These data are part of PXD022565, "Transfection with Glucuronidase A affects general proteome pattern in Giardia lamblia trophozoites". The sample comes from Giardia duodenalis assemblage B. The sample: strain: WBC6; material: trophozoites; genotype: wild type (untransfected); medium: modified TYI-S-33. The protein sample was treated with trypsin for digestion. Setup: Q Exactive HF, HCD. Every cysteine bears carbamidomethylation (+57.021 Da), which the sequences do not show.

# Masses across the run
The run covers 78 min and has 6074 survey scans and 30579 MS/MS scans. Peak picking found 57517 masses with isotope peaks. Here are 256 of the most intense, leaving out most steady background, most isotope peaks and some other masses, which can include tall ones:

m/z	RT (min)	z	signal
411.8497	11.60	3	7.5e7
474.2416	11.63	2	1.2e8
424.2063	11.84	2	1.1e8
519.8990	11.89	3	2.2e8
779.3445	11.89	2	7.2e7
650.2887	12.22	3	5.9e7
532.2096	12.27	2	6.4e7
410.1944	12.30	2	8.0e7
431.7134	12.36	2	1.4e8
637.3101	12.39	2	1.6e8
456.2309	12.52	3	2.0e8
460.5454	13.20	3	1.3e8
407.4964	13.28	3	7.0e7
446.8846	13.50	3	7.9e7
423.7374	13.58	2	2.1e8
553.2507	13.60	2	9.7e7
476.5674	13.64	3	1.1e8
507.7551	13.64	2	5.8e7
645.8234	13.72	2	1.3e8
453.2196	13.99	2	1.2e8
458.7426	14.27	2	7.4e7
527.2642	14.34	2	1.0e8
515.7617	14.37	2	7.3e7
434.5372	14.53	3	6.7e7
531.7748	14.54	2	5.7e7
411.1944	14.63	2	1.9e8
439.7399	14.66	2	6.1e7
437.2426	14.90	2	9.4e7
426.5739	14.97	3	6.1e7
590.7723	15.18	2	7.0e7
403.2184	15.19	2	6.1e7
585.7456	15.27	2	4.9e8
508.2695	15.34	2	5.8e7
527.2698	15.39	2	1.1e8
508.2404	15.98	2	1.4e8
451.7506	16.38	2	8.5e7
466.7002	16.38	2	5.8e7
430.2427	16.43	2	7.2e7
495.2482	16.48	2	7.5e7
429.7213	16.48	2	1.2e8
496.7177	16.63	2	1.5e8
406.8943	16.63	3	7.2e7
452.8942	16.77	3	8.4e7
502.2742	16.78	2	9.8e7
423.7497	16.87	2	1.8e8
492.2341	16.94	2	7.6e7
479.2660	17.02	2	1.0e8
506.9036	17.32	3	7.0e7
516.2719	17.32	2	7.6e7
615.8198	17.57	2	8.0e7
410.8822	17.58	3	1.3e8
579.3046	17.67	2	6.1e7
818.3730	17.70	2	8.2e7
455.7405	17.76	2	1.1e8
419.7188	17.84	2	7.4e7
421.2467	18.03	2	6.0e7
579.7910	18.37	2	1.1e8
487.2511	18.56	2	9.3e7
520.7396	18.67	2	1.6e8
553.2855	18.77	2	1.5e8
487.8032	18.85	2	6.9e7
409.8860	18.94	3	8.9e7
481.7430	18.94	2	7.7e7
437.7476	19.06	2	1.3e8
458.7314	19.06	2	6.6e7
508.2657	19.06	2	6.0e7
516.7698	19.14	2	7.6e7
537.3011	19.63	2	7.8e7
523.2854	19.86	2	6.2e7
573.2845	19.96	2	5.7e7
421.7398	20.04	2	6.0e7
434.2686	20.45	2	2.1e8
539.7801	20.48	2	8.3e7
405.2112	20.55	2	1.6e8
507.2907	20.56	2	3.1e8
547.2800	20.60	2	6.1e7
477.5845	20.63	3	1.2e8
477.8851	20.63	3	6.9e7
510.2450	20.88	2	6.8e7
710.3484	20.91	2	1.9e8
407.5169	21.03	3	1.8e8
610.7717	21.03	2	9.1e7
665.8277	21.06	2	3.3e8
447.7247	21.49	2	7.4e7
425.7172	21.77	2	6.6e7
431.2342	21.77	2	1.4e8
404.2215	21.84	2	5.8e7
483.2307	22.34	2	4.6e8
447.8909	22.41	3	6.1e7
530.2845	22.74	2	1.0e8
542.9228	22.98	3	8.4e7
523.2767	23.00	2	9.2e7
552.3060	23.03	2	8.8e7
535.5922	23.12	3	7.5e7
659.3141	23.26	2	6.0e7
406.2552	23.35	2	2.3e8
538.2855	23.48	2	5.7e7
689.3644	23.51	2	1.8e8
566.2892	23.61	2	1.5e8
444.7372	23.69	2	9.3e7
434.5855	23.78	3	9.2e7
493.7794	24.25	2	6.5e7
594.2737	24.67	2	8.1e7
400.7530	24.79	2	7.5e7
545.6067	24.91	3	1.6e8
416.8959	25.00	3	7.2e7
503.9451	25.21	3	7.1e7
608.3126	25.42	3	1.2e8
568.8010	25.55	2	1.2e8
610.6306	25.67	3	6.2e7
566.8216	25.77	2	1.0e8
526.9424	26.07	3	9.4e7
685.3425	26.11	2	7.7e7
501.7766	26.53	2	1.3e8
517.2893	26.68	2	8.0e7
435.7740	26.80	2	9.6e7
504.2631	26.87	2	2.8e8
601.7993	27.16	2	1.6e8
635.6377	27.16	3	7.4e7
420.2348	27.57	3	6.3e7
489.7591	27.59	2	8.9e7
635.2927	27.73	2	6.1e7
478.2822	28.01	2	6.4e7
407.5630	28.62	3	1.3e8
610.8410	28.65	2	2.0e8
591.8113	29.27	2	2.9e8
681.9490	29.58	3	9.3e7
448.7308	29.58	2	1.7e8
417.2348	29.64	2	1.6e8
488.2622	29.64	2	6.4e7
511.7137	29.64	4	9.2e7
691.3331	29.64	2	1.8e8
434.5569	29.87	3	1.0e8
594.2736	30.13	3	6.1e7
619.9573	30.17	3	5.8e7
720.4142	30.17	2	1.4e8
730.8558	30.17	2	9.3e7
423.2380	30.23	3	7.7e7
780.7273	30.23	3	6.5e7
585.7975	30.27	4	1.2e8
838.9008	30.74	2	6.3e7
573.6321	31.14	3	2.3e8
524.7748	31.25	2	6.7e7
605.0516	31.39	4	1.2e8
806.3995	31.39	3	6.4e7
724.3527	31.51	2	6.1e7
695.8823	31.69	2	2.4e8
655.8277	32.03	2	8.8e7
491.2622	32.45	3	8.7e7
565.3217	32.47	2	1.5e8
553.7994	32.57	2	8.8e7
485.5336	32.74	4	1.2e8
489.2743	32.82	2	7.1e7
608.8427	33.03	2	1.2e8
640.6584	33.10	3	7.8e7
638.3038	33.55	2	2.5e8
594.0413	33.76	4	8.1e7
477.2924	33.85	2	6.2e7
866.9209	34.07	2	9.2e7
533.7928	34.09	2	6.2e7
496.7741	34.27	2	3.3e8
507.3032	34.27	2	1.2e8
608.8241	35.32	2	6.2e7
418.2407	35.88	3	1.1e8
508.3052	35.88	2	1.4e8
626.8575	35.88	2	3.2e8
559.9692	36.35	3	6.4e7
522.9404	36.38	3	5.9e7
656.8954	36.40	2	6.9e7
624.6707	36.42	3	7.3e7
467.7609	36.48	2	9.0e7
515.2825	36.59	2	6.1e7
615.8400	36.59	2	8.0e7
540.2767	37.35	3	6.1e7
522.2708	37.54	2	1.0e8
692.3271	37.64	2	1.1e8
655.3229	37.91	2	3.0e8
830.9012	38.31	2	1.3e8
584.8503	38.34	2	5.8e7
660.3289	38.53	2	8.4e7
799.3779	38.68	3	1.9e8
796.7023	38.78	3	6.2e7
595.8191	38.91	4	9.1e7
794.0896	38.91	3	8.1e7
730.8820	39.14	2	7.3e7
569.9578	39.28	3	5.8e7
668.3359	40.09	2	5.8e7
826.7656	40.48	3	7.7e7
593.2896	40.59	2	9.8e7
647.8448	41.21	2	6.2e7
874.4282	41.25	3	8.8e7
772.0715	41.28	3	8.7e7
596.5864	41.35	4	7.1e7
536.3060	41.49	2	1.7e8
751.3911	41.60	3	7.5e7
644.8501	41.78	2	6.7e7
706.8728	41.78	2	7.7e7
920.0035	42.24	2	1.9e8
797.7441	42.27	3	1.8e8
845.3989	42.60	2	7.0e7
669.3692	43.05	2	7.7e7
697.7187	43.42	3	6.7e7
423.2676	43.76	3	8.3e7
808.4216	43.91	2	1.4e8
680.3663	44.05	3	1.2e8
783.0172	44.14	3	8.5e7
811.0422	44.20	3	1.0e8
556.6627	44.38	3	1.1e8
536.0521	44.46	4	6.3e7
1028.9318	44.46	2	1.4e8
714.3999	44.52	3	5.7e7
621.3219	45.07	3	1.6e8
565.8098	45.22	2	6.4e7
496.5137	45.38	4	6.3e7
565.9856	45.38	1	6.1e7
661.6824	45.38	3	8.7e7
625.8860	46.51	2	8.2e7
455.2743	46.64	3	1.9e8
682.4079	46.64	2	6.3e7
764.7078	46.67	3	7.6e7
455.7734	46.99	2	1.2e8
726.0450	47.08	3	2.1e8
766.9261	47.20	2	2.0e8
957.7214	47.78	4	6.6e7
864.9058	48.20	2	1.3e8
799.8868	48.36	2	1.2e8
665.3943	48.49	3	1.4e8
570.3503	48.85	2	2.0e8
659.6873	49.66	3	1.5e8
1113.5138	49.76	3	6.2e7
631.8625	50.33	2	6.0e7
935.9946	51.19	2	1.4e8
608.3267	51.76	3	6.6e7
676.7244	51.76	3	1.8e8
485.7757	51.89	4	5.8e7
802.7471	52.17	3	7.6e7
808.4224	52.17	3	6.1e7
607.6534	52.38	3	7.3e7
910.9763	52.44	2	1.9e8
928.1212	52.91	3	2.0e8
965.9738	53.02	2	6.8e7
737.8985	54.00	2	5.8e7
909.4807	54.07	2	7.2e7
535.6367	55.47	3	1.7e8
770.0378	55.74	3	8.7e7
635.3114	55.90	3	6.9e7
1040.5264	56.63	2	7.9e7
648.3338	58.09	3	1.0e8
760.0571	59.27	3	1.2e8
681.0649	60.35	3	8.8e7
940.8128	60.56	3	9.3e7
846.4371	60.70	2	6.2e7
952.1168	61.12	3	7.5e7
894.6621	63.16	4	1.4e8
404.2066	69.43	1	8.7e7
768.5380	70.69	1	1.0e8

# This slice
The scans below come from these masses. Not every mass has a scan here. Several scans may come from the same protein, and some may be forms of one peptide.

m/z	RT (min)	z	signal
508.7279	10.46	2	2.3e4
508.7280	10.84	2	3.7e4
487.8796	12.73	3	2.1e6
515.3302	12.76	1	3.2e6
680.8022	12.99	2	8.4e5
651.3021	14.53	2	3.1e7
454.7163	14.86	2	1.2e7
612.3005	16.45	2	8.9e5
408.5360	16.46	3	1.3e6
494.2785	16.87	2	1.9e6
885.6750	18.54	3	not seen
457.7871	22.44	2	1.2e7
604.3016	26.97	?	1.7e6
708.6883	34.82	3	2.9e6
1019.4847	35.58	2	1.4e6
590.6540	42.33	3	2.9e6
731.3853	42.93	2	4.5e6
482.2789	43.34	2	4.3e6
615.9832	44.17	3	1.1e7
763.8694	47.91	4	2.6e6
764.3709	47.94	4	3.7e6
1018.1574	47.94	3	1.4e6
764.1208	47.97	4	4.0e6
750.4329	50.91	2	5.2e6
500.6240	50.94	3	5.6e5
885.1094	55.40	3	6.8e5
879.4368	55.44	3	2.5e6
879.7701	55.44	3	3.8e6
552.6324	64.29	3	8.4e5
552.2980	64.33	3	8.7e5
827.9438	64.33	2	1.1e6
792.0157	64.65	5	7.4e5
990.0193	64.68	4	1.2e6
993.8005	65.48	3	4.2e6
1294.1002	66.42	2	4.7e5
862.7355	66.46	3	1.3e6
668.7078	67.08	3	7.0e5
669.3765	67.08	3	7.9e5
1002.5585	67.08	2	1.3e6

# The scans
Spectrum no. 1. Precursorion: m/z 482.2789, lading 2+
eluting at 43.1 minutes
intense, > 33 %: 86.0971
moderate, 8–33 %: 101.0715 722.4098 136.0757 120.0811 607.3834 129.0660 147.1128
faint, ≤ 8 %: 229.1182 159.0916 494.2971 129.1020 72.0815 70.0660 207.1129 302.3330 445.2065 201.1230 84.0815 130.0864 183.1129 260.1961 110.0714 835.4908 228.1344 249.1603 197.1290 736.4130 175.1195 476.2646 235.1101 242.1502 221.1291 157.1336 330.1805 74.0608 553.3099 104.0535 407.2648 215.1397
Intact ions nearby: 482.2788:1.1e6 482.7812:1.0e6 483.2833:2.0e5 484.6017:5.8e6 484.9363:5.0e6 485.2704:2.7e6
Identified fragments:
* 147.1128 = y1 +K
* 260.1961 = y2 +I
* 407.2648 = y3 +F
* 494.2971 = y4 +S
* 607.3834 = y5 +L
* 722.4098 = y6 +D
* 835.4908 = y7 +L
* 129.0660 = b2 +GA
* 242.1502 = b3 +L
* 129.1020 = y1-H2O
* 130.0864 = y1-NH3
* 101.0715 = a2
* 183.1129 = int LS-H2O
* 201.1230 = int LS
* 229.1182 = int LD
* 84.0815 = K-NH3 immonium
* 86.0971 = L/I immonium
* 120.0811 = F immonium
ID: GALDLSFIK 99%

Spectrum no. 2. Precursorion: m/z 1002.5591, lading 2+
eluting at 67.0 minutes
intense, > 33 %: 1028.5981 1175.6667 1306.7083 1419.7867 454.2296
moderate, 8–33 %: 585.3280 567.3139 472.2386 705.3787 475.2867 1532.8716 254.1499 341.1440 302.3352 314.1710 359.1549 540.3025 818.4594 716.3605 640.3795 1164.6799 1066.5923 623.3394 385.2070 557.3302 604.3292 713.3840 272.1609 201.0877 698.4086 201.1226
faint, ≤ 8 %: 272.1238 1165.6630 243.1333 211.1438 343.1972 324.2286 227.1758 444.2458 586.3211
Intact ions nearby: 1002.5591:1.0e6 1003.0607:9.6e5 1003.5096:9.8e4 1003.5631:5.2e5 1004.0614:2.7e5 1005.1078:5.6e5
Identified fragments:
* 475.2867 = y4
* 604.3292 = y5 +E
* 705.3787 = y6 +T
* 818.4594 = y7 +I
* 1028.5981 = y9 +PI
* 1175.6667 = y10 +F
* 1306.7083 = y11 +M
* 1419.7867 = y12 +L
* 1532.8716 = y13 +L
* 201.1226 = b2 +LS
* 272.1609 = b3 +A
* 343.1972 = b4 +A
* 472.2386 = b5 +E
* 585.3280 = b6 +L
* 698.4086 = b7 +L
* 586.3211 = y5-H2O
* 254.1499 = b3-H2O
* 454.2296 = b5-H2O
* 567.3139 = b6-H2O
* 444.2458 = a5
* 557.3302 = a6
* 201.0877 = int AE
* 211.1438 = int PI
* 227.1758 = int LL
* 243.1333 = int EL
* 272.1238 = int AAE
* 314.1710 = int AEL
* 324.2286 = int PII
* 359.1549 = int SAAE
* 385.2070 = int AAEL
ID: LSAAELLMFPIITESLQK 99%

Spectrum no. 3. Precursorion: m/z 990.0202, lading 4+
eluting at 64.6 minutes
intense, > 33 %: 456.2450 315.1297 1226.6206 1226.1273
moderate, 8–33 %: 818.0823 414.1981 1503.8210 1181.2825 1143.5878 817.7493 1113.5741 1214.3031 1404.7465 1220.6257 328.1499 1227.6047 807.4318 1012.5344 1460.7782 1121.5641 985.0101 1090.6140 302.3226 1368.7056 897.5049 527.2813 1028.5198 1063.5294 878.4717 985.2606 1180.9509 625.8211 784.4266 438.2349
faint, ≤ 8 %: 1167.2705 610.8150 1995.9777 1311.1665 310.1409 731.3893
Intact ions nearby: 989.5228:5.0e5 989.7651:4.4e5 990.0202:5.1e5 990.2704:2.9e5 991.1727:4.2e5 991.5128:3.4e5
Identified fragments:
* 456.2450 = y4
* 784.4266 = y7 +SLQ
* 897.5049 = y8 +L
* 1012.5344 = y9 +D
* 1113.5741 = y10 +T
* 625.8211 = y11^2+ +H
* 1460.7782 = y13 +PL
* 1063.5294 = y19^2+
* 1226.1273 = y22^2+ +PID
* 817.7493 = y22^3+
* 1311.1665 = y24^2+ +AV
* 1180.9509 = y32^3+
* 315.1297 = b4
* 414.1981 = b5 +V
* 527.2813 = b6 +L
* 1121.5641 = b11
* 1220.6257 = b12 +V
* 610.8150 = b12^2+
* 1404.7465 = b14 +LA
* 1503.8210 = b15 +V
* 438.2349 = y4-H2O
* 985.0101 = parent-NH3^4+
* 310.1409 = int PPD
* 818.0823 = y22^3+ 13C
* 985.2606 = parent-NH3^4+ 13C
* 1181.2825 = y32^3+ 13C
* 1226.6206 = y22^2+ 13C
ID: DAGAVLSQIEHVLAVPIDAHSCPLPLHTDLSLQPPDK as its M+3 isotope 90%

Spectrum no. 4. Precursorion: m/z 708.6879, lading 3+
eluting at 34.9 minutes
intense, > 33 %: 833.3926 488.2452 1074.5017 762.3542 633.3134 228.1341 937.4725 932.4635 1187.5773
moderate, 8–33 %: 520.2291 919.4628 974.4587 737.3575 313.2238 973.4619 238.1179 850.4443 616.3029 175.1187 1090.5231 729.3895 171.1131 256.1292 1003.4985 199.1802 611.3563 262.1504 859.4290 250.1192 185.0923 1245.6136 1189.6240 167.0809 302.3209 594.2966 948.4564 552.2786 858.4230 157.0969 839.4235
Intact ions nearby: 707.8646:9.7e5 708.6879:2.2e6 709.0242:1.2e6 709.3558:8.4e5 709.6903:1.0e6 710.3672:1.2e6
Identified fragments:
* 175.1187 = y1 +R
* 520.2291 = y4 +CNA
* 633.3134 = y5 +L
* 762.3542 = y6 +E
* 833.3926 = y7 +A
* 932.4635 = y8 +V
* 1003.4985 = y9 +A
* 1090.5231 = y10 +S
* 1187.5773 = y11 +P
* 594.2966 = y11^2+
* 737.3575 = b7
* 850.4443 = b8 +L
* 937.4725 = b9 +S
* 919.4628 = b9-H2O
* 552.2786 = b11-H2O^2+
* 157.0969 = int SP-CO
* 167.0809 = int SP-H2O
* 185.0923 = int SP
* 238.1179 = int PSA-H2O
* 256.1292 = int PSA
ID: IAGHETQLSPSAVAELCNAR 99%
Looks chimeric with: GLGLTDELQPESR (2+), giving b2 171.1131, b3 228.1341, y2 262.1504, y4 488.2452, y5 616.3029, y6 729.3895, y8 973.4619, y9 1074.5017

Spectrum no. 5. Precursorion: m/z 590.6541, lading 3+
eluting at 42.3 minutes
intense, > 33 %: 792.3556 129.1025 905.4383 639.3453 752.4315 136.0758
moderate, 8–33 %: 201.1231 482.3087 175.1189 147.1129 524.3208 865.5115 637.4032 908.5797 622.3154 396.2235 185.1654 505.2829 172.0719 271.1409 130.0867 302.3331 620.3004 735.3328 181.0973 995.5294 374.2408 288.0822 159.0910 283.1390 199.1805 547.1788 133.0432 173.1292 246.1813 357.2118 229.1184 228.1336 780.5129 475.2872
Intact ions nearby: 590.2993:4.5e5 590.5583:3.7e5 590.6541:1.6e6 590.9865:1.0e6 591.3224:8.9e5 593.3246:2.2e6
Identified fragments:
* 147.1129 = y1 +K
* 246.1813 = y2 +V
* 374.2408 = y3 +Q
* 505.2829 = y4 +M
* 620.3004 = y5 +D
* 735.3328 = y6 +D
* 792.3556 = y7 +G
* 905.4383 = y8 +I
* 229.1184 = b2 +DI
* 357.2118 = b3 +K
* 639.3453 = b6 +PAN
* 752.4315 = b7 +L
* 865.5115 = b8 +L
* 129.1025 = y1-H2O
* 130.0867 = y1-NH3
* 622.3154 = b6-NH3
* 201.1231 = a2
* 228.1336 = int NL
* 283.1390 = int PAN
* 288.0822 = int GDD
* 396.2235 = int PANL
ID: DIKPANLLIGDDMQVK 99%
Protein: non-specific serine/threonine protein kinase (QR46_1297, A0A132NXC9)

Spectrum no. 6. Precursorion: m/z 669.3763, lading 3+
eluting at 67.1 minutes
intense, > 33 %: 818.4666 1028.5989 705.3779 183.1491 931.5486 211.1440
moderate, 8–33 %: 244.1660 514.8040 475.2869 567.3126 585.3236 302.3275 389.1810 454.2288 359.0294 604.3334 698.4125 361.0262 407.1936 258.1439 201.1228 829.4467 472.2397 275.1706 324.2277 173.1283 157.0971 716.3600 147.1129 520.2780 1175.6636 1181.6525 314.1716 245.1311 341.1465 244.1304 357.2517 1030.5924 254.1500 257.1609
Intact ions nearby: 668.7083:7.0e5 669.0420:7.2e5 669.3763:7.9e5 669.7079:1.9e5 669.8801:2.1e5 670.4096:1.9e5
Identified fragments:
* 147.1129 = y1 +K
* 275.1706 = y2 +Q
* 475.2869 = y4 +SL
* 604.3334 = y5 +E
* 705.3779 = y6 +T
* 818.4666 = y7 +I
* 931.5486 = y8 +I
* 1028.5989 = y9 +P
* 514.8040 = y9^2+
* 1175.6636 = y10 +F
* 201.1228 = b2 +LS
* 472.2397 = b5 +AAE
* 585.3236 = b6 +L
* 698.4125 = b7 +L
* 829.4467 = b8 +M
* 257.1609 = y2-H2O
* 258.1439 = y2-NH3
* 254.1500 = b3-H2O
* 454.2288 = b5-H2O
* 567.3126 = b6-H2O
* 173.1283 = a2
* 244.1660 = a3
* 183.1491 = int PI-CO
* 211.1440 = int PI
* 245.1311 = int LM
* 314.1716 = int AEL
* 324.2277 = int PII
ID: LSAAELLMFPIITESLQK as its M+2 isotope 99%

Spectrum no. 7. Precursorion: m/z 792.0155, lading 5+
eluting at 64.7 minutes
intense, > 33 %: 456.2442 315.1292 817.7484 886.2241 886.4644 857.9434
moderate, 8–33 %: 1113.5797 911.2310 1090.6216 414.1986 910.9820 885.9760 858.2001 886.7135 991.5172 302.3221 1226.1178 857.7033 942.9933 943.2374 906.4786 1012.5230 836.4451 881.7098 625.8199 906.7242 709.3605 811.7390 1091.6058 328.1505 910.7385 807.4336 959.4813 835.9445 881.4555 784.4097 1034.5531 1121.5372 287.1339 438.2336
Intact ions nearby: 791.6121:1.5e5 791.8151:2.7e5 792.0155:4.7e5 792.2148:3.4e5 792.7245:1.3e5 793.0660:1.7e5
Identified fragments:
* 456.2442 = y4
* 784.4097 = y7 +SLQ
* 1012.5230 = y9 +DL
* 1113.5797 = y10 +T
* 625.8199 = y11^2+ +H
* 835.9445 = y15^2+
* 959.4813 = y17^2+ +SC
* 709.3605 = y19^3+ +AH
* 1226.1178 = y22^2+ +PID
* 817.7484 = y22^3+
* 315.1292 = b4
* 414.1986 = b5 +V
* 1121.5372 = b11
* 438.2336 = y4-H2O
* 906.4786 = b18-NH3^2+
* 287.1339 = a4
* 836.4451 = y15^2+ 13C
ID: DAGAVLSQIEHVLAVPIDAHSCPLPLHTDLSLQPPDK as its M+2 isotope 90%

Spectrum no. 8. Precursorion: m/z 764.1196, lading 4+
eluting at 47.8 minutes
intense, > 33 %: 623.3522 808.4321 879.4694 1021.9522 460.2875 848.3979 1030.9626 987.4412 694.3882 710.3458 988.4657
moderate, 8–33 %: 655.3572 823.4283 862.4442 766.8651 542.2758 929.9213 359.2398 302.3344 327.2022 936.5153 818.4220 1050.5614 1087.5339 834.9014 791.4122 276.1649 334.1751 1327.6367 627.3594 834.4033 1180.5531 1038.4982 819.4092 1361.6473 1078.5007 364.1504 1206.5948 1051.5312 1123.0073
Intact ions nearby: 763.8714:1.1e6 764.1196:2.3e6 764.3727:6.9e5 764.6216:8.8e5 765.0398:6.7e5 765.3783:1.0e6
Identified fragments:
* 359.2398 = y3 +ALR
* 460.2875 = y4 +T
* 623.3522 = y5 +Y
* 694.3882 = y6 +A
* 808.4321 = y7 +N
* 879.4694 = y8 +A
* 334.1751 = b3 +GYL
* 542.2758 = b5 +AH
* 655.3572 = b6 +I
* 818.4220 = b7 +Y
* 1038.4982 = b9 +GY
* 1361.6473 = b12 +SVH
* 766.8651 = b14^2+ +GN
* 848.3979 = b15^2+ +Y
* 929.9213 = b16^2+ +Y
* 987.4412 = b17^2+ +D
* 1030.9626 = b18^2+ +S
* 1123.0073 = b20^2+ +IA
* 791.4122 = y7-NH3
* 862.4442 = y8-NH3
* 1206.5948 = b11-H2O
* 1021.9522 = b18-H2O^2+
* 1078.5007 = b19-H2O^2+
* 627.3594 = a6
ID: GYLAHIYGYSVHGNYYDSIANAYTALR as its M+1 isotope 99%

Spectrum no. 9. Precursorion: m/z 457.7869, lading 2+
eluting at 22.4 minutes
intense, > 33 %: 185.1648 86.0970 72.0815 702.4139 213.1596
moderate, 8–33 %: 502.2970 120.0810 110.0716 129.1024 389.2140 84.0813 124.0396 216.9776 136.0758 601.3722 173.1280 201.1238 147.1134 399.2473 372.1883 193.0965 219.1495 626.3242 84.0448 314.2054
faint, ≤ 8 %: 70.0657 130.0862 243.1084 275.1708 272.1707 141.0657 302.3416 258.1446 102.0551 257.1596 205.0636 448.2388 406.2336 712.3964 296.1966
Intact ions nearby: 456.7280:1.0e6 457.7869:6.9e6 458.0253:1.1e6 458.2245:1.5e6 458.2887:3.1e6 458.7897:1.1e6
Identified fragments:
* 147.1134 = y1 +K
* 275.1708 = y2 +Q
* 389.2140 = y3 +N
* 502.2970 = y4 +I
* 601.3722 = y5 +V
* 702.4139 = y6 +T
* 213.1596 = b2 +VL
* 314.2054 = b3 +T
* 129.1024 = y1-H2O
* 130.0862 = y1-NH3
* 257.1596 = y2-H2O
* 258.1446 = y2-NH3
* 372.1883 = y3-NH3
* 399.2473 = y7-H2O^2+
* 296.1966 = b3-H2O
* 185.1648 = a2
* 173.1280 = int TV-CO
* 201.1238 = int TV
* 243.1084 = int NQ
* 72.0815 = V immonium
* 84.0448 = Q-NH3 immonium
* 84.0813 = K-NH3 immonium
* 86.0970 = L/I immonium
ID: VLTVINQK 99%

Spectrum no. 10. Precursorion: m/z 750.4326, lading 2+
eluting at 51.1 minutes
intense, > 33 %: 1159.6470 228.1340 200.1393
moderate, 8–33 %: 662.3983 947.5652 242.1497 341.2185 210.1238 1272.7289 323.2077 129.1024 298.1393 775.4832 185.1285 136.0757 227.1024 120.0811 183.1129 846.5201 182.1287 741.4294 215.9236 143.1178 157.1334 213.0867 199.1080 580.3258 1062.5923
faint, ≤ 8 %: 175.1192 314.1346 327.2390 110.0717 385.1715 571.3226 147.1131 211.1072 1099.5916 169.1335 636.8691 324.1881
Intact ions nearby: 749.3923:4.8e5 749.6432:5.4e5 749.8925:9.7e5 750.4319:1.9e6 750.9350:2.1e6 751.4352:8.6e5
Identified fragments:
* 175.1192 = y1 +R
* 662.3983 = y6
* 775.4832 = y7 +I
* 846.5201 = y8 +A
* 947.5652 = y9 +T
* 1062.5923 = y10 +D
* 1159.6470 = y11 +P
* 580.3258 = y11^2+
* 1272.7289 = y12 +L
* 636.8691 = y12^2+
* 228.1340 = b2 +QV
* 341.2185 = b3 +L
* 571.3226 = y11-H2O^2+
* 210.1238 = b2-H2O
* 211.1072 = b2-NH3
* 323.2077 = b3-H2O
* 324.1881 = b3-NH3
* 200.1393 = a2
* 741.4294 = parent-H2O^2+
* 157.1334 = int AI-CO
* 185.1285 = int AI
* 213.0867 = int PD
* 242.1497 = int AIG
* 314.1346 = int PDT
* 385.1715 = int PDTA
* 120.0811 = F immonium
ID: QVLPDTAIGGFILR 99%

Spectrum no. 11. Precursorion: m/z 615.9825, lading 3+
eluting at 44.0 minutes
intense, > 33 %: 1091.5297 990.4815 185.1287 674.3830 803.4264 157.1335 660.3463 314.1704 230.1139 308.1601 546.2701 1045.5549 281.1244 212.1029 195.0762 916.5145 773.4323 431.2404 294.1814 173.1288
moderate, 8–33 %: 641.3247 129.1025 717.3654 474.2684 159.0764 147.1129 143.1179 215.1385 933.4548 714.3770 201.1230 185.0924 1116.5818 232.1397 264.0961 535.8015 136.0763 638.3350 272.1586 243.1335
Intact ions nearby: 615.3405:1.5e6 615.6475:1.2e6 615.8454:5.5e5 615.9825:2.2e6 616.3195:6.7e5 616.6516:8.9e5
Identified fragments:
* 147.1129 = y1 +K
* 294.1814 = y2 +F
* 431.2404 = y3 +H
* 660.3463 = y5 +TQ
* 773.4323 = y6 +L
* 933.4548 = y7 +C
* 990.4815 = y8 +G
* 1091.5297 = y9 +T
* 546.2701 = y9^2+
* 638.3350 = y11^2+ +AI
* 717.3654 = y13^2+ +SA
* 212.1029 = b2 +NP
* 641.3247 = b7
* 129.1025 = y1-H2O
* 195.0762 = b2-NH3
* 281.1244 = b3-H2O
* 157.1335 = int AI-CO
* 159.0764 = int SA
* 173.1288 = int SI-CO
* 185.0924 = int PS
* 185.1287 = int AI
* 201.1230 = int SI
* 215.1385 = int IT
* 230.1139 = int TQ
* 272.1586 = int ISA
ID: NPSISAAITGCLTQHFK as its M+1 isotope 99%

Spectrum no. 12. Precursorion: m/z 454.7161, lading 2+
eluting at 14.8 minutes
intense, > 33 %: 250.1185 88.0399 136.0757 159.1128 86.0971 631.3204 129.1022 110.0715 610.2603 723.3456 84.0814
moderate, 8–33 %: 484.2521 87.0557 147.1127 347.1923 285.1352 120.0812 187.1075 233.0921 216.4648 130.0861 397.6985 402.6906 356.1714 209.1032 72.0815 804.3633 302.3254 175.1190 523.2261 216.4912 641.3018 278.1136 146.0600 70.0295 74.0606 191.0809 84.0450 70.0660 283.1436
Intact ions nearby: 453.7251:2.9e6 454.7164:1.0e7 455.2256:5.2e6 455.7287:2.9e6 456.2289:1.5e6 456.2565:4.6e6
Identified fragments:
* 147.1127 = y1 +K
* 347.1923 = y3 +AE
* 484.2521 = y4 +H
* 631.3204 = y5 +F
* 397.6985 = y6^2+ +Y
* 278.1136 = b2 +NY
* 129.1022 = y1-H2O
* 130.0861 = y1-NH3
* 87.0557 = a1
* 250.1185 = a2
* 209.1032 = int HA
* 285.1352 = int FH
* 356.1714 = int FHA
* 84.0450 = E-H2O immonium
* 84.0814 = K-NH3 immonium
* 110.0715 = H immonium
* 120.0812 = F immonium
* 136.0757 = Y immonium
ID: NYFHAEK 99%

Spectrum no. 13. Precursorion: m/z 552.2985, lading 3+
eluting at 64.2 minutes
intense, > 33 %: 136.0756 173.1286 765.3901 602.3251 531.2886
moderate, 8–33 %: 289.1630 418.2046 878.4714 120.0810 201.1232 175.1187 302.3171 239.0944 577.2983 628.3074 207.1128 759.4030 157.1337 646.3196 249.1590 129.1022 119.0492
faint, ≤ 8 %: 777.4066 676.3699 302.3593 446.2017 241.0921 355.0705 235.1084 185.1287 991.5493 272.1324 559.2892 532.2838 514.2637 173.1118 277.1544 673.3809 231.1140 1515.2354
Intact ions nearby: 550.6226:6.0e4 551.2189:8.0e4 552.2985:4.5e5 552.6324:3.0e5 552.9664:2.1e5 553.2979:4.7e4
Identified fragments:
* 175.1187 = y1 +R
* 289.1630 = y2 +N
* 418.2046 = y3 +E
* 531.2886 = y4 +I
* 602.3251 = y5 +A
* 765.3901 = y6 +Y
* 878.4714 = y7 +L
* 991.5493 = y8 +L
* 201.1232 = b2 +SL
* 777.4066 = b8
* 272.1324 = y2-NH3
* 514.2637 = y4-NH3
* 646.3196 = b7-H2O
* 759.4030 = b8-H2O
* 173.1286 = a2
* 157.1337 = int AL-CO
* 185.1287 = int AL
* 207.1128 = int YA-CO
* 235.1084 = int YA
* 249.1590 = int LY-CO
* 277.1544 = int LY
* 120.0810 = F immonium
* 136.0756 = Y immonium
ID: SLSGFTALLYAIENR 99%
Protein: non-specific serine/threonine protein kinase (QR46_1297, A0A132NXC9)

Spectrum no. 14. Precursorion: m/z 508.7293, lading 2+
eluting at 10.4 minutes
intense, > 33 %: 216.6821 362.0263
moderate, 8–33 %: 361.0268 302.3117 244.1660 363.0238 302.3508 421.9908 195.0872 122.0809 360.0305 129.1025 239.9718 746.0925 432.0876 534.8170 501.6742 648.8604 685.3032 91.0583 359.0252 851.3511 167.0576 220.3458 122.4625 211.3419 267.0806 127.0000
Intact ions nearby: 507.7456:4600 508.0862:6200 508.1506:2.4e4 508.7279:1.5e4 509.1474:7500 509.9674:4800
Identified fragments:
* 685.3032 = y6
* 195.0872 = b2 +GH
* 129.1025 = y1-H2O
ID: GHHGPHCSK 90%

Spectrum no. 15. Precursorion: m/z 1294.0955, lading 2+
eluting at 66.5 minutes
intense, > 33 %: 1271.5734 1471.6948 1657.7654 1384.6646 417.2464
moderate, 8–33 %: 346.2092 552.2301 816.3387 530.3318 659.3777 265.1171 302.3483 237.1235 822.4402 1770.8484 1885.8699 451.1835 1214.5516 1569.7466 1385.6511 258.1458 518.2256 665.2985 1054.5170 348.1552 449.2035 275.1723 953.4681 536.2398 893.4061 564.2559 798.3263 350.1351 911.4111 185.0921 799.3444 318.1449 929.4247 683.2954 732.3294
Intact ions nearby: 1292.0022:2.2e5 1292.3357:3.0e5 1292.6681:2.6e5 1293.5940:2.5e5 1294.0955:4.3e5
Identified fragments:
* 275.1723 = y2 +QK
* 346.2092 = y3 +A
* 417.2464 = y4 +A
* 530.3318 = y5 +L
* 659.3777 = y6 +E
* 822.4402 = y7 +Y
* 953.4681 = y8 +M
* 1054.5170 = y9 +T
* 1214.5516 = y10 +C
* 1271.5734 = y11 +G
* 1384.6646 = y12 +L
* 1471.6948 = y13 +S
* 1657.7654 = y14 +W
* 1770.8484 = y15 +I
* 1885.8699 = y16 +D
* 265.1171 = b2 +TY
* 816.3387 = b7
* 929.4247 = b8 +I
* 258.1458 = y2-NH3
* 348.1552 = b3-H2O
* 449.2035 = b4-H2O
* 536.2398 = b5-H2O
* 683.2954 = b6-H2O
* 798.3263 = b7-H2O
* 911.4111 = b8-H2O
* 237.1235 = a2
* 350.1351 = int SFD
* 451.1835 = int TSFD
ID: TYTTSFDIWSLGCTMYELAAQK as its M+1 isotope 99%
Protein: non-specific serine/threonine protein kinase (QR46_1297, A0A132NXC9)

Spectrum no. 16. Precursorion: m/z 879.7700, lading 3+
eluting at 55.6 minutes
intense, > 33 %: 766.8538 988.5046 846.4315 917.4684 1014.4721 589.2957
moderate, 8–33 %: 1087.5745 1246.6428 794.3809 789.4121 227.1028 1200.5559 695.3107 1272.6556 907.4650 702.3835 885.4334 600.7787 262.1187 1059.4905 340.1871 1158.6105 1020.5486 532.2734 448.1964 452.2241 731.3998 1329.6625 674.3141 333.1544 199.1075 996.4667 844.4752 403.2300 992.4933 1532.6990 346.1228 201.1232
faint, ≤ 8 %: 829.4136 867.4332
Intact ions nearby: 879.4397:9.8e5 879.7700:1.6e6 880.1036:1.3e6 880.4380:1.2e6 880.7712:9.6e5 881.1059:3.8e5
Identified fragments:
* 452.2241 = y4
* 695.3107 = y6 +NE
* 794.3809 = y7 +V
* 907.4650 = y8 +I
* 1020.5486 = y9 +L
* 1246.6428 = y11 +PE
* 992.4933 = b9
* 340.1871 = int PEL
ID: MGYIQGTLQYYAPELIVNEGYGR as its M+2 isotope 90%

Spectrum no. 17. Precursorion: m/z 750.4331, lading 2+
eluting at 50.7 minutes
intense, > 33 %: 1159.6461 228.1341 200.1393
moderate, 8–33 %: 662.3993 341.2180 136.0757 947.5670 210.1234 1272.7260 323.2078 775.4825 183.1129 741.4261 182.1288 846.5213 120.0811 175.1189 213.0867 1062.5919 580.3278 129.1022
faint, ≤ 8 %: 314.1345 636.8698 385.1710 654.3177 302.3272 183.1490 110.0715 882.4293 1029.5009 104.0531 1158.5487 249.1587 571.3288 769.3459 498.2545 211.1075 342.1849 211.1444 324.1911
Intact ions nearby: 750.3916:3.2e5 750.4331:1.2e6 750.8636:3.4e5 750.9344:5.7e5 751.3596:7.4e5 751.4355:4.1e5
The same precursor as scan 10 and at about the same time. Recurring here: that scan's y7, y8, y9, y10, y11, y11^2+, y12 and y12^2+.
Identified fragments:
* 175.1189 = y1 +R
* 662.3993 = y6
* 775.4825 = y7 +I
* 846.5213 = y8 +A
* 947.5670 = y9 +T
* 1062.5919 = y10 +D
* 1159.6461 = y11 +P
* 580.3278 = y11^2+
* 1272.7260 = y12 +L
* 636.8698 = y12^2+
* 228.1341 = b2 +QV
* 341.2180 = b3 +L
* 210.1234 = b2-H2O
* 211.1075 = b2-NH3
* 323.2078 = b3-H2O
* 324.1911 = b3-NH3
* 200.1393 = a2
* 741.4261 = parent-H2O^2+
* 183.1490 = int LP-CO
* 211.1444 = int LP
* 213.0867 = int PD
* 314.1345 = int PDT
* 385.1710 = int PDTA
* 498.2545 = int PDTAI
* 120.0811 = F immonium
ID: QVLPDTAIGGFILR 99%

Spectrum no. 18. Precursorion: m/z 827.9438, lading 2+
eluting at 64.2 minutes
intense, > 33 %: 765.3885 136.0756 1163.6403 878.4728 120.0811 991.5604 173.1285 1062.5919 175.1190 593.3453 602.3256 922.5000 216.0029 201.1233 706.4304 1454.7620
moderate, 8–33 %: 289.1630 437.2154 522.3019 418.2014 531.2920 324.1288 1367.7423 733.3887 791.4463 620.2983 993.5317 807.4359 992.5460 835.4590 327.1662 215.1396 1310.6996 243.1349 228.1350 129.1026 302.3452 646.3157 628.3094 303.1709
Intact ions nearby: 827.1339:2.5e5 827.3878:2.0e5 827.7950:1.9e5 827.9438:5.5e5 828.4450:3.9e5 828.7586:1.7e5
Same neutral mass as scan 13, in a different charge state and at about the same time. The peaks in common include scan 13's y1, y2, y3, y4, y5, y6, y7 and y8.
Identified fragments:
* 175.1190 = y1 +R
* 289.1630 = y2 +N
* 418.2014 = y3 +E
* 531.2920 = y4 +I
* 602.3256 = y5 +A
* 765.3885 = y6 +Y
* 878.4728 = y7 +L
* 991.5604 = y8 +L
* 1062.5919 = y9 +A
* 1163.6403 = y10 +T
* 1310.6996 = y11 +F
* 1367.7423 = y12 +G
* 1454.7620 = y13 +S
* 201.1233 = b2 +SL
* 327.1662 = b4-H2O
* 646.3157 = b7-H2O
* 173.1285 = a2
* 215.1396 = int IE-CO
* 243.1349 = int IE
* 120.0811 = F immonium
* 136.0756 = Y immonium
ID: SLSGFTALLYAIENR 99%
Protein: non-specific serine/threonine protein kinase (QR46_1297, A0A132NXC9)

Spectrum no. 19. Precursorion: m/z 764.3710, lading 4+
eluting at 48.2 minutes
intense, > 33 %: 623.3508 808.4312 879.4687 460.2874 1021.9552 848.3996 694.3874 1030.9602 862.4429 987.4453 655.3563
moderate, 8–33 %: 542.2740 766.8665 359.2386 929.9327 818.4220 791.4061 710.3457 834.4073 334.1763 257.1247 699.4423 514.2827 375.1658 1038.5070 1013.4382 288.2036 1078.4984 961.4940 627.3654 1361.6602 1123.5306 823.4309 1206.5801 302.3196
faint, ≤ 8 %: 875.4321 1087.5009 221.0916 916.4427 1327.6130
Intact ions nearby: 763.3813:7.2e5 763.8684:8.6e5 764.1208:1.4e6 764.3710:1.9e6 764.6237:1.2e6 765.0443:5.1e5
Identified fragments:
* 288.2036 = y2 +LR
* 359.2386 = y3 +A
* 460.2874 = y4 +T
* 623.3508 = y5 +Y
* 694.3874 = y6 +A
* 808.4312 = y7 +N
* 879.4687 = y8 +A
* 221.0916 = b2 +GY
* 334.1763 = b3 +L
* 542.2740 = b5 +AH
* 655.3563 = b6 +I
* 818.4220 = b7 +Y
* 875.4321 = b8 +G
* 1038.5070 = b9 +Y
* 1361.6602 = b12 +SVH
* 766.8665 = b14^2+ +GN
* 848.3996 = b15^2+ +Y
* 929.9327 = b16^2+ +Y
* 987.4453 = b17^2+ +D
* 1030.9602 = b18^2+ +S
* 1087.5009 = b19^2+ +I
* 791.4061 = y7-NH3
* 862.4429 = y8-NH3
* 1021.9552 = b18-H2O^2+
* 1078.4984 = b19-H2O^2+
* 627.3654 = a6
* 257.1247 = int ANA
ID: GYLAHIYGYSVHGNYYDSIANAYTALR as its M+2 isotope 99%

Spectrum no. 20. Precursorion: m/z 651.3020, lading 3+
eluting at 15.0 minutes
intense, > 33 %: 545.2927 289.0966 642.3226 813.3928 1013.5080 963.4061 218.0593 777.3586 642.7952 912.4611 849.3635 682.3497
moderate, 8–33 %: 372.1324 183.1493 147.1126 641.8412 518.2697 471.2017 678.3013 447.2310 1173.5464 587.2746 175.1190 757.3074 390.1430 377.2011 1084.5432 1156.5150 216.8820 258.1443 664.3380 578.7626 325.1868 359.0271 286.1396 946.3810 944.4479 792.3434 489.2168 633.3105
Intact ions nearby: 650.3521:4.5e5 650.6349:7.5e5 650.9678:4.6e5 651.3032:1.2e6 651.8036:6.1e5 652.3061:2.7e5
Identified fragments:
* 175.1190 = y1 +R
* 447.2310 = y4 +ANS
* 518.2697 = y5 +A
* 678.3013 = y6 +C
* 792.3434 = y7 +N
* 849.3635 = y8 +G
* 963.4061 = y9 +N
* 1173.5464 = y11 +PL
* 587.2746 = y11^2+
* 777.3586 = b7
* 946.3810 = y9-NH3
* 1156.5150 = y11-NH3
* 578.7626 = y11-NH3^2+
* 325.1868 = int PLN
ID: CKTSTQAPLNGNCAANSR as its M+2 isotope 90%

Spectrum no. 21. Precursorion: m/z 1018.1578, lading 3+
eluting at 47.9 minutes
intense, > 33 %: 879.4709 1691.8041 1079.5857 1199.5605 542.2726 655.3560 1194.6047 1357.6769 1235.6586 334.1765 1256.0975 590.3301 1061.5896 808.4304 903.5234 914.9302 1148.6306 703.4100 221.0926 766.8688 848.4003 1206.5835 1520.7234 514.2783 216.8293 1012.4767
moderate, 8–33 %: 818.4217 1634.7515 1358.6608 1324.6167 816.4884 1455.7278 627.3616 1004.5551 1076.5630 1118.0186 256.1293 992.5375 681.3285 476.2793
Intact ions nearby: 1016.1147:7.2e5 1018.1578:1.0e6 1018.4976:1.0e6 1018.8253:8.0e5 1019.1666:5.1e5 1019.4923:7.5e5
Identified fragments:
* 808.4304 = y7
* 879.4709 = y8 +A
* 1079.5857 = y10 +SI
* 1194.6047 = y11 +D
* 1357.6769 = y12 +Y
* 1520.7234 = y13 +Y
* 1691.8041 = y15 +GN
* 914.9302 = y16^2+ +H
* 1118.0186 = y20^2+
* 1199.5605 = y21^2+ +Y
* 1256.0975 = y22^2+ +I
* 1324.6167 = y23^2+ +H
* 221.0926 = b2 +GY
* 334.1765 = b3 +L
* 542.2726 = b5 +AH
* 655.3560 = b6 +I
* 818.4217 = b7 +Y
* 681.3285 = b12^2+
* 766.8688 = b14^2+ +GN
* 848.4003 = b15^2+ +Y
* 1061.5896 = y10-H2O
* 1206.5835 = b11-H2O
* 514.2783 = a5
* 627.3616 = a6
* 1012.4767 = parent-NH3^3+
ID: GYLAHIYGYSVHGNYYDSIANAYTALR 99%

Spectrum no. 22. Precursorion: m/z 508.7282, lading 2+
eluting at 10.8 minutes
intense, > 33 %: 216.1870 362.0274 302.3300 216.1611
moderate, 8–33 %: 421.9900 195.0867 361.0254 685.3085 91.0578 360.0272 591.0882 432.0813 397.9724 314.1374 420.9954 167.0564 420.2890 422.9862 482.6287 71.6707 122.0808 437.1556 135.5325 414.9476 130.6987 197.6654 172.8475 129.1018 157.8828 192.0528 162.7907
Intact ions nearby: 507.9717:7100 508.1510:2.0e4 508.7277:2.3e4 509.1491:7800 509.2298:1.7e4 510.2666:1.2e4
Identified fragments:
* 685.3085 = y6
* 195.0867 = b2 +GH
* 129.1018 = y1-H2O
* 314.1374 = b3-H2O
ID: GHHGPHCSK 90%

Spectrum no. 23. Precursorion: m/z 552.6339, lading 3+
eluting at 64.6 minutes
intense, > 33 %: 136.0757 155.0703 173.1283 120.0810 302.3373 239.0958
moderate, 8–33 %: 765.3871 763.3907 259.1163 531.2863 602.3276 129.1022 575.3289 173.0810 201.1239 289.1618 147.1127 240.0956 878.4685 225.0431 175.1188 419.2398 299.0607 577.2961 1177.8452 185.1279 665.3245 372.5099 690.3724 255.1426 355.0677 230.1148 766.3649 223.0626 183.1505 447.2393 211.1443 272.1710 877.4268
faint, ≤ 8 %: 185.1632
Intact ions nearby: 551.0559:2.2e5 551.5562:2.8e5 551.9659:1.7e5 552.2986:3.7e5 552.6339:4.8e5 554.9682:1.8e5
Identified fragments:
* 175.1188 = y1 +R
* 289.1618 = y2 +N
* 531.2863 = y4 +IE
* 602.3276 = y5 +A
* 765.3871 = y6 +Y
* 878.4685 = y7 +L
* 201.1239 = b2 +SL
* 173.1283 = a2
* 120.0810 = F immonium
* 136.0757 = Y immonium
ID: SLSGFTALLYAIENR as its M+1 isotope 99%
Protein: non-specific serine/threonine protein kinase (QR46_1297, A0A132NXC9)

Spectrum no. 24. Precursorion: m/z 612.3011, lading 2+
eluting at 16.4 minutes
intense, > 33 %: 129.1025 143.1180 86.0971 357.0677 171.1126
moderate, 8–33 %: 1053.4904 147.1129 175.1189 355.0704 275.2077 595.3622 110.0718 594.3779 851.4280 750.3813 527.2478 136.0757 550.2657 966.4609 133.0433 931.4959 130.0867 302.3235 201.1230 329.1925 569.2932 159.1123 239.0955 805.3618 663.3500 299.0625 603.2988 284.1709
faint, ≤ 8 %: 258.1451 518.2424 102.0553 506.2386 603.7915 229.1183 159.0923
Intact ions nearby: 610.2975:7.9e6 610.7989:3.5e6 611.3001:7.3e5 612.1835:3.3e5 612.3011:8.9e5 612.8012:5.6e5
Identified fragments:
* 147.1129 = y1 +K
* 275.2077 = y2 +K
* 550.2657 = y4 +CD
* 663.3500 = y5 +I
* 750.3813 = y6 +S
* 851.4280 = y7 +T
* 966.4609 = y8 +D
* 1053.4904 = y9 +S
* 527.2478 = y9^2+
* 171.1126 = b2 +GL
* 258.1451 = b3 +S
* 129.1025 = y1-H2O
* 130.0867 = y1-NH3
* 518.2424 = y9-H2O^2+
* 143.1180 = a2
* 603.2988 = parent-H2O^2+
* 603.7915 = parent-NH3^2+
* 201.1230 = int LS
* 86.0971 = L/I immonium
* 133.0433 = C(cam) immonium
ID: GLSDTSICDKK 99%

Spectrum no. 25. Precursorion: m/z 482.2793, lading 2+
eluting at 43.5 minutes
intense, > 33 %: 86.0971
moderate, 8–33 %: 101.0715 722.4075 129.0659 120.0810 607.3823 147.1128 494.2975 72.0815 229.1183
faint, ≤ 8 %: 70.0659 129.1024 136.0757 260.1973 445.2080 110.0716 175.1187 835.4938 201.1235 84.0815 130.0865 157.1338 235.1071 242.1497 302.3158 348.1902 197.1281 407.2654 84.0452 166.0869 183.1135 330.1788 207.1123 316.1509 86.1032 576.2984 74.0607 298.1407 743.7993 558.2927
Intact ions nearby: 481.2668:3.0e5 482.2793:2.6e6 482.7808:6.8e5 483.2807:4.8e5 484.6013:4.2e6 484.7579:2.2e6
Same precursor as scan 1 and at about the same time. Shared peaks include that scan's b3, y1, y2, y3, y4, y5, y6 and y7.
Identified fragments:
* 147.1128 = y1 +K
* 260.1973 = y2 +I
* 407.2654 = y3 +F
* 494.2975 = y4 +S
* 607.3823 = y5 +L
* 722.4075 = y6 +D
* 835.4938 = y7 +L
* 129.0659 = b2 +GA
* 242.1497 = b3 +L
* 129.1024 = y1-H2O
* 130.0865 = y1-NH3
* 101.0715 = a2
* 183.1135 = int LS-H2O
* 201.1235 = int LS
* 207.1123 = int SF-CO
* 229.1183 = int LD
* 235.1071 = int SF
* 298.1407 = int DLS-H2O
* 316.1509 = int DLS
* 330.1788 = int LSF-H2O
* 348.1902 = int LSF
* 84.0815 = K-NH3 immonium
* 86.0971 = L/I immonium
* 120.0810 = F immonium
ID: GALDLSFIK 99%

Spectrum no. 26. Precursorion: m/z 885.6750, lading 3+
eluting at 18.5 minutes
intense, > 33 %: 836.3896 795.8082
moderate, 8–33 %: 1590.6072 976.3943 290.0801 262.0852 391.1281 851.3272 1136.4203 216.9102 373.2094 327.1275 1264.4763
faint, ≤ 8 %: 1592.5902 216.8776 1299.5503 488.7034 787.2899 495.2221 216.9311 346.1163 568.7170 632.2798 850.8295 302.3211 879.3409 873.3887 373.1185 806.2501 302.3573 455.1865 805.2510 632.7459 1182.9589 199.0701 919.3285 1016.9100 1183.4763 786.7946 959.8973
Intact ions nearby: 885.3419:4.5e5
Identified fragments:
* 495.2221 = y4
* 632.2798 = y5 +H
* 879.3409 = y7 +SC
* 976.3943 = y8 +P
* 488.7034 = y8^2+
* 1136.4203 = y9 +C
* 568.7170 = y9^2+
* 1264.4763 = y11 +GA
* 632.7459 = y11^2+
* 1590.6072 = y14 +PND
* 795.8082 = y14^2+
* 959.8973 = y17^2+ +SLQ
* 1016.9100 = y18^2+ +N
* 1182.9589 = y21^2+ +TCA
* 290.0801 = b2 +CE
* 391.1281 = b3 +T
* 786.7946 = y14-H2O^2+
* 787.2899 = y14-NH3^2+
* 850.8295 = y15-H2O^2+
* 851.3272 = y15-NH3^2+
* 373.1185 = b3-H2O
* 805.2510 = b7-H2O
* 806.2501 = b7-NH3
* 919.3285 = b8-NH3
* 262.0852 = a2
* 327.1275 = int PND
* 346.1163 = int CAN
* 455.1865 = int QPND
ID: CETCANSLQPNDGACPSCHSTCK as its M+1 isotope 95%

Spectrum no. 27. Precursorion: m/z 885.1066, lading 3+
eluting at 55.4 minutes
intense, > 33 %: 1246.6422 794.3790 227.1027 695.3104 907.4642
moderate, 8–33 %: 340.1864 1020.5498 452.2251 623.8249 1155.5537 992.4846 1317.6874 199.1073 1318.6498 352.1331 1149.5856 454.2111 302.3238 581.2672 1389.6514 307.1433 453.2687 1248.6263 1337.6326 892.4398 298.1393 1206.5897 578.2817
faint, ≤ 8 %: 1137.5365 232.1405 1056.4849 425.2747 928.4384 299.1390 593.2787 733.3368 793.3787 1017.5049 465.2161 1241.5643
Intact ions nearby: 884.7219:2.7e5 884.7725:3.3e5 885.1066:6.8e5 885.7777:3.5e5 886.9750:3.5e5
Identified fragments:
* 232.1405 = y2 +GR
* 452.2251 = y4 +GY
* 581.2672 = y5 +E
* 695.3104 = y6 +N
* 794.3790 = y7 +V
* 907.4642 = y8 +I
* 1020.5498 = y9 +L
* 1149.5856 = y10 +E
* 352.1331 = b3 +MGY
* 465.2161 = b4 +I
* 593.2787 = b5 +Q
* 992.4846 = b9
* 1155.5537 = b10 +Y
* 1389.6514 = b12 +YA
* 733.3368 = b7-H2O
* 1137.5365 = b10-H2O
ID: MGYIQGTLQYYAP(ox)ELIVNEGYGR as its M+2 isotope 60%; M(ox)GYIQGTLQYYAPELIVNEGYGR as its M+2 isotope 30%
Same sequence; the site is what is uncertain.

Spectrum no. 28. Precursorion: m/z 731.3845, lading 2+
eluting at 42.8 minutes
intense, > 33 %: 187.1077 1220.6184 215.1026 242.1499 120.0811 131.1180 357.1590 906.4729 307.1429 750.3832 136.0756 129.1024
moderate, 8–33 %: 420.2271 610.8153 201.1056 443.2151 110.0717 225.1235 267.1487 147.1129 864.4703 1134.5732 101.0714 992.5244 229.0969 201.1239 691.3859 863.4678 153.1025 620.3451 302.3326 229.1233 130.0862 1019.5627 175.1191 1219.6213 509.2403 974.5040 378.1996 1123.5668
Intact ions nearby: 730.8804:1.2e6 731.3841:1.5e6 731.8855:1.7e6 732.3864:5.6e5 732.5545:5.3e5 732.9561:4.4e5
Identified fragments:
* 147.1129 = y1 +K
* 307.1429 = y2 +C
* 420.2271 = y3 +I
* 620.3451 = y5 +SI
* 691.3859 = y6 +A
* 906.4729 = y8 +SQ
* 1019.5627 = y9 +L
* 1134.5732 = y10 +D
* 215.1026 = b2 +DV
* 443.2151 = b4 +LD
* 129.1024 = y1-H2O
* 130.0862 = y1-NH3
* 187.1077 = a2
* 101.0714 = Q immonium
ID: DVLDLSQASIICK 99%

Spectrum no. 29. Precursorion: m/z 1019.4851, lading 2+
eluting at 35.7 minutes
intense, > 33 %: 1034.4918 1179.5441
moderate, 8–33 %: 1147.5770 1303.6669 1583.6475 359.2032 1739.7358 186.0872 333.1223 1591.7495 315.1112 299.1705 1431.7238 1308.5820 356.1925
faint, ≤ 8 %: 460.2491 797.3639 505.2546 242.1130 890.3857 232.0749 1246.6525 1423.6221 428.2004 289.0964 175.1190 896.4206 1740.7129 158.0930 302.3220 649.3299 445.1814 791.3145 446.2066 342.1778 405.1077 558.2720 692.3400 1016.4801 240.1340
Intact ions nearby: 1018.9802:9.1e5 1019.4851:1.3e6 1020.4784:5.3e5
Identified fragments:
* 175.1190 = y1 +R
* 359.2032 = y3 +PS
* 460.2491 = y4 +T
* 692.3400 = y6 +TM
* 1034.4918 = y10
* 1147.5770 = y11 +I
* 1246.6525 = y12 +V
* 1303.6669 = y13 +G
* 1431.7238 = y14 +Q
* 1591.7495 = y15 +C
* 232.0749 = b2 +AC
* 333.1223 = b3 +T
* 446.2066 = b4 +L
* 791.3145 = b7 +CQG
* 890.3857 = b8 +V
* 158.0930 = y1-NH3
* 342.1778 = y3-NH3
* 1016.4801 = y10-H2O
* 315.1112 = b3-H2O
* 428.2004 = b4-H2O
* 186.0872 = int QG
* 289.0964 = int CQ
ID: ACTLCQGVIPSSATMTPSR as its M+1 isotope 99%

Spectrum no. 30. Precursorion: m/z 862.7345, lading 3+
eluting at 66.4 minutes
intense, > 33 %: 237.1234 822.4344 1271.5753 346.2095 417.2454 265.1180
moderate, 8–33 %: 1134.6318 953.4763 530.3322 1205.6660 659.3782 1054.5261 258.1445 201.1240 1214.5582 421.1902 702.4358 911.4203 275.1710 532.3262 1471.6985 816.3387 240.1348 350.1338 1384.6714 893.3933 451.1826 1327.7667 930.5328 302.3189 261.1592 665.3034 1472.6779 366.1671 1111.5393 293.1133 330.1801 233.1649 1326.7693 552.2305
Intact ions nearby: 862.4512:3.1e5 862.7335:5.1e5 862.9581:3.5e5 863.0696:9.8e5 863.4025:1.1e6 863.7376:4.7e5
Identified fragments:
* 275.1710 = y2 +QK
* 346.2095 = y3 +A
* 417.2454 = y4 +A
* 530.3322 = y5 +L
* 659.3782 = y6 +E
* 822.4344 = y7 +Y
* 953.4763 = y8 +M
* 1054.5261 = y9 +T
* 1214.5582 = y10 +C
* 1271.5753 = y11 +G
* 1384.6714 = y12 +L
* 1471.6985 = y13 +S
* 265.1180 = b2 +TY
* 366.1671 = b3 +T
* 816.3387 = b7
* 258.1445 = y2-NH3
* 911.4203 = b8-H2O
* 237.1234 = a2
* 201.1240 = int SL
* 293.1133 = int YE
* 350.1338 = int SFD
* 451.1826 = int TSFD
ID: TYTTSFDIWSLGCTMYELAAQK 99%
Protein: non-specific serine/threonine protein kinase (QR46_1297, A0A132NXC9)

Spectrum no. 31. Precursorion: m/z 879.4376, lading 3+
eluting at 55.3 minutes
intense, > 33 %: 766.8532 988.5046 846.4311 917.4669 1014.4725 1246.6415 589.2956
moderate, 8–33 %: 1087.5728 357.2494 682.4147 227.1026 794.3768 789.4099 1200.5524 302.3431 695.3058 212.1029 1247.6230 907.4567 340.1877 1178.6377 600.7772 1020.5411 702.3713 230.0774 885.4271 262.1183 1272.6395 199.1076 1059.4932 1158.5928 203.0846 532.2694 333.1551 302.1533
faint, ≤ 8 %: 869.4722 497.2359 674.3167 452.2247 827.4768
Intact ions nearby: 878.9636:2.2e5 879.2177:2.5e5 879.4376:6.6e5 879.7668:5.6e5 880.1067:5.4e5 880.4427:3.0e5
Identified fragments:
* 452.2247 = y4
* 695.3058 = y6 +NE
* 794.3768 = y7 +V
* 907.4567 = y8 +I
* 1020.5411 = y9 +L
* 1246.6415 = y11 +PE
* 340.1877 = int PEL
ID: MGYIQGTLQYYAPELIVNEGYGR as its M+1 isotope 85%

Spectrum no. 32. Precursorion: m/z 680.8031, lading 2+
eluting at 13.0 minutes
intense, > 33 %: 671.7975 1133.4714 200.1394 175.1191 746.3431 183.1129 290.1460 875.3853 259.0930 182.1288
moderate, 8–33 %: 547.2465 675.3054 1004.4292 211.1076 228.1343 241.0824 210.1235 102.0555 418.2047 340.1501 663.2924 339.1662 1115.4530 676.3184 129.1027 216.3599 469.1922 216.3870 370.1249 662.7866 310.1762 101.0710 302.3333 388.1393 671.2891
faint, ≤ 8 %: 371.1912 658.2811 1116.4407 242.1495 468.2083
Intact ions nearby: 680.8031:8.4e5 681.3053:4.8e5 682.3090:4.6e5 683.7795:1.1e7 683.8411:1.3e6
Identified fragments:
* 175.1191 = y1 +R
* 290.1460 = y2 +D
* 418.2047 = y3 +Q
* 547.2465 = y4 +E
* 675.3054 = y5 +Q
* 746.3431 = y6 +A
* 875.3853 = y7 +E
* 1004.4292 = y8 +E
* 1133.4714 = y9 +E
* 228.1343 = b2 +QV
* 658.2811 = y5-NH3
* 1115.4530 = y9-H2O
* 1116.4407 = y9-NH3
* 210.1235 = b2-H2O
* 211.1076 = b2-NH3
* 339.1662 = b3-H2O
* 340.1501 = b3-NH3
* 468.2083 = b4-H2O
* 469.1922 = b4-NH3
* 101.0710 = a1
* 200.1394 = a2
* 671.7975 = parent-H2O^2+
* 241.0824 = int EE-H2O
* 259.0930 = int EE
* 102.0555 = E immonium
ID: QVEEEAQEQDR 99%

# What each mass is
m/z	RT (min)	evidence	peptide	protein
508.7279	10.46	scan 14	GHHGPHCSK	-
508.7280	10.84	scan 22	GHHGPHCSK	-
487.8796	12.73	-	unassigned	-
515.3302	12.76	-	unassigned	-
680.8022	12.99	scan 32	QVEEEAQEQDR	-
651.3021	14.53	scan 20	CKTSTQAPLNGNCAANSR as its M+2 isotope	-
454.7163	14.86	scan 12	NYFHAEK	-
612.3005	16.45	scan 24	GLSDTSICDKK	-
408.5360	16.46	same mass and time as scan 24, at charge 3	GLSDTSICDKK	-
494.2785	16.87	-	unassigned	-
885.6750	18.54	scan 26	CETCANSLQPNDGACPSCHSTCK as its M+1 isotope	-
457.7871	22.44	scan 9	VLTVINQK	-
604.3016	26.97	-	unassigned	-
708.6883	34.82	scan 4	IAGHETQLSPSAVAELCNAR	-
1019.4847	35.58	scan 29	ACTLCQGVIPSSATMTPSR as its M+1 isotope	-
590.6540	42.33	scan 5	DIKPANLLIGDDMQVK	non-specific serine/threonine protein kinase (A0A132NXC9)
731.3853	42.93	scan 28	DVLDLSQASIICK	-
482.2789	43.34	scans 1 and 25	GALDLSFIK	-
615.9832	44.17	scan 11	NPSISAAITGCLTQHFK as its M+1 isotope	-
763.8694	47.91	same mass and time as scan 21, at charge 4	GYLAHIYGYSVHGNYYDSIANAYTALR	-
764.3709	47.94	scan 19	GYLAHIYGYSVHGNYYDSIANAYTALR as its M+2 isotope	-
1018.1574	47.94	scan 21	GYLAHIYGYSVHGNYYDSIANAYTALR	-
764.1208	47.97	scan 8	GYLAHIYGYSVHGNYYDSIANAYTALR as its M+1 isotope	-
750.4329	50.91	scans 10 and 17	QVLPDTAIGGFILR	-
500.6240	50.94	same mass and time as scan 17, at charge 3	QVLPDTAIGGFILR	-
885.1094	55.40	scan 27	MGYIQGTLQYYAP(ox)ELIVNEGYGR as its M+2 isotope (site uncertain)	-
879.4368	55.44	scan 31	MGYIQGTLQYYAPELIVNEGYGR as its M+1 isotope	-
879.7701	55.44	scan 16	MGYIQGTLQYYAPELIVNEGYGR as its M+2 isotope	-
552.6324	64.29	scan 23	SLSGFTALLYAIENR as its M+1 isotope	non-specific serine/threonine protein kinase (A0A132NXC9)
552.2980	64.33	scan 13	SLSGFTALLYAIENR	non-specific serine/threonine protein kinase (A0A132NXC9)
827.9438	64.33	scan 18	SLSGFTALLYAIENR	non-specific serine/threonine protein kinase (A0A132NXC9)
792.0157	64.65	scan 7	DAGAVLSQIEHVLAVPIDAHSCPLPLHTDLSLQPPDK as its M+2 isotope	-
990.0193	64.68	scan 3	DAGAVLSQIEHVLAVPIDAHSCPLPLHTDLSLQPPDK as its M+3 isotope	-
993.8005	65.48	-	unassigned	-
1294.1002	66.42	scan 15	TYTTSFDIWSLGCTMYELAAQK as its M+1 isotope	non-specific serine/threonine protein kinase (A0A132NXC9)
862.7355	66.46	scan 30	TYTTSFDIWSLGCTMYELAAQK	non-specific serine/threonine protein kinase (A0A132NXC9)
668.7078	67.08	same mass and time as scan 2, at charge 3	LSAAELLMFPIITESLQK	-
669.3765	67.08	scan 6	LSAAELLMFPIITESLQK as its M+2 isotope	-
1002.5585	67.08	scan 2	LSAAELLMFPIITESLQK	-

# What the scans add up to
- Scans 5, 13, 15, 18, 23 and 30: 3 peptides of non-specific serine/threonine protein kinase (QR46_1297, A0A132NXC9). These scans cover residues 145-160, 197-218 and 434-448 of its 486 residues.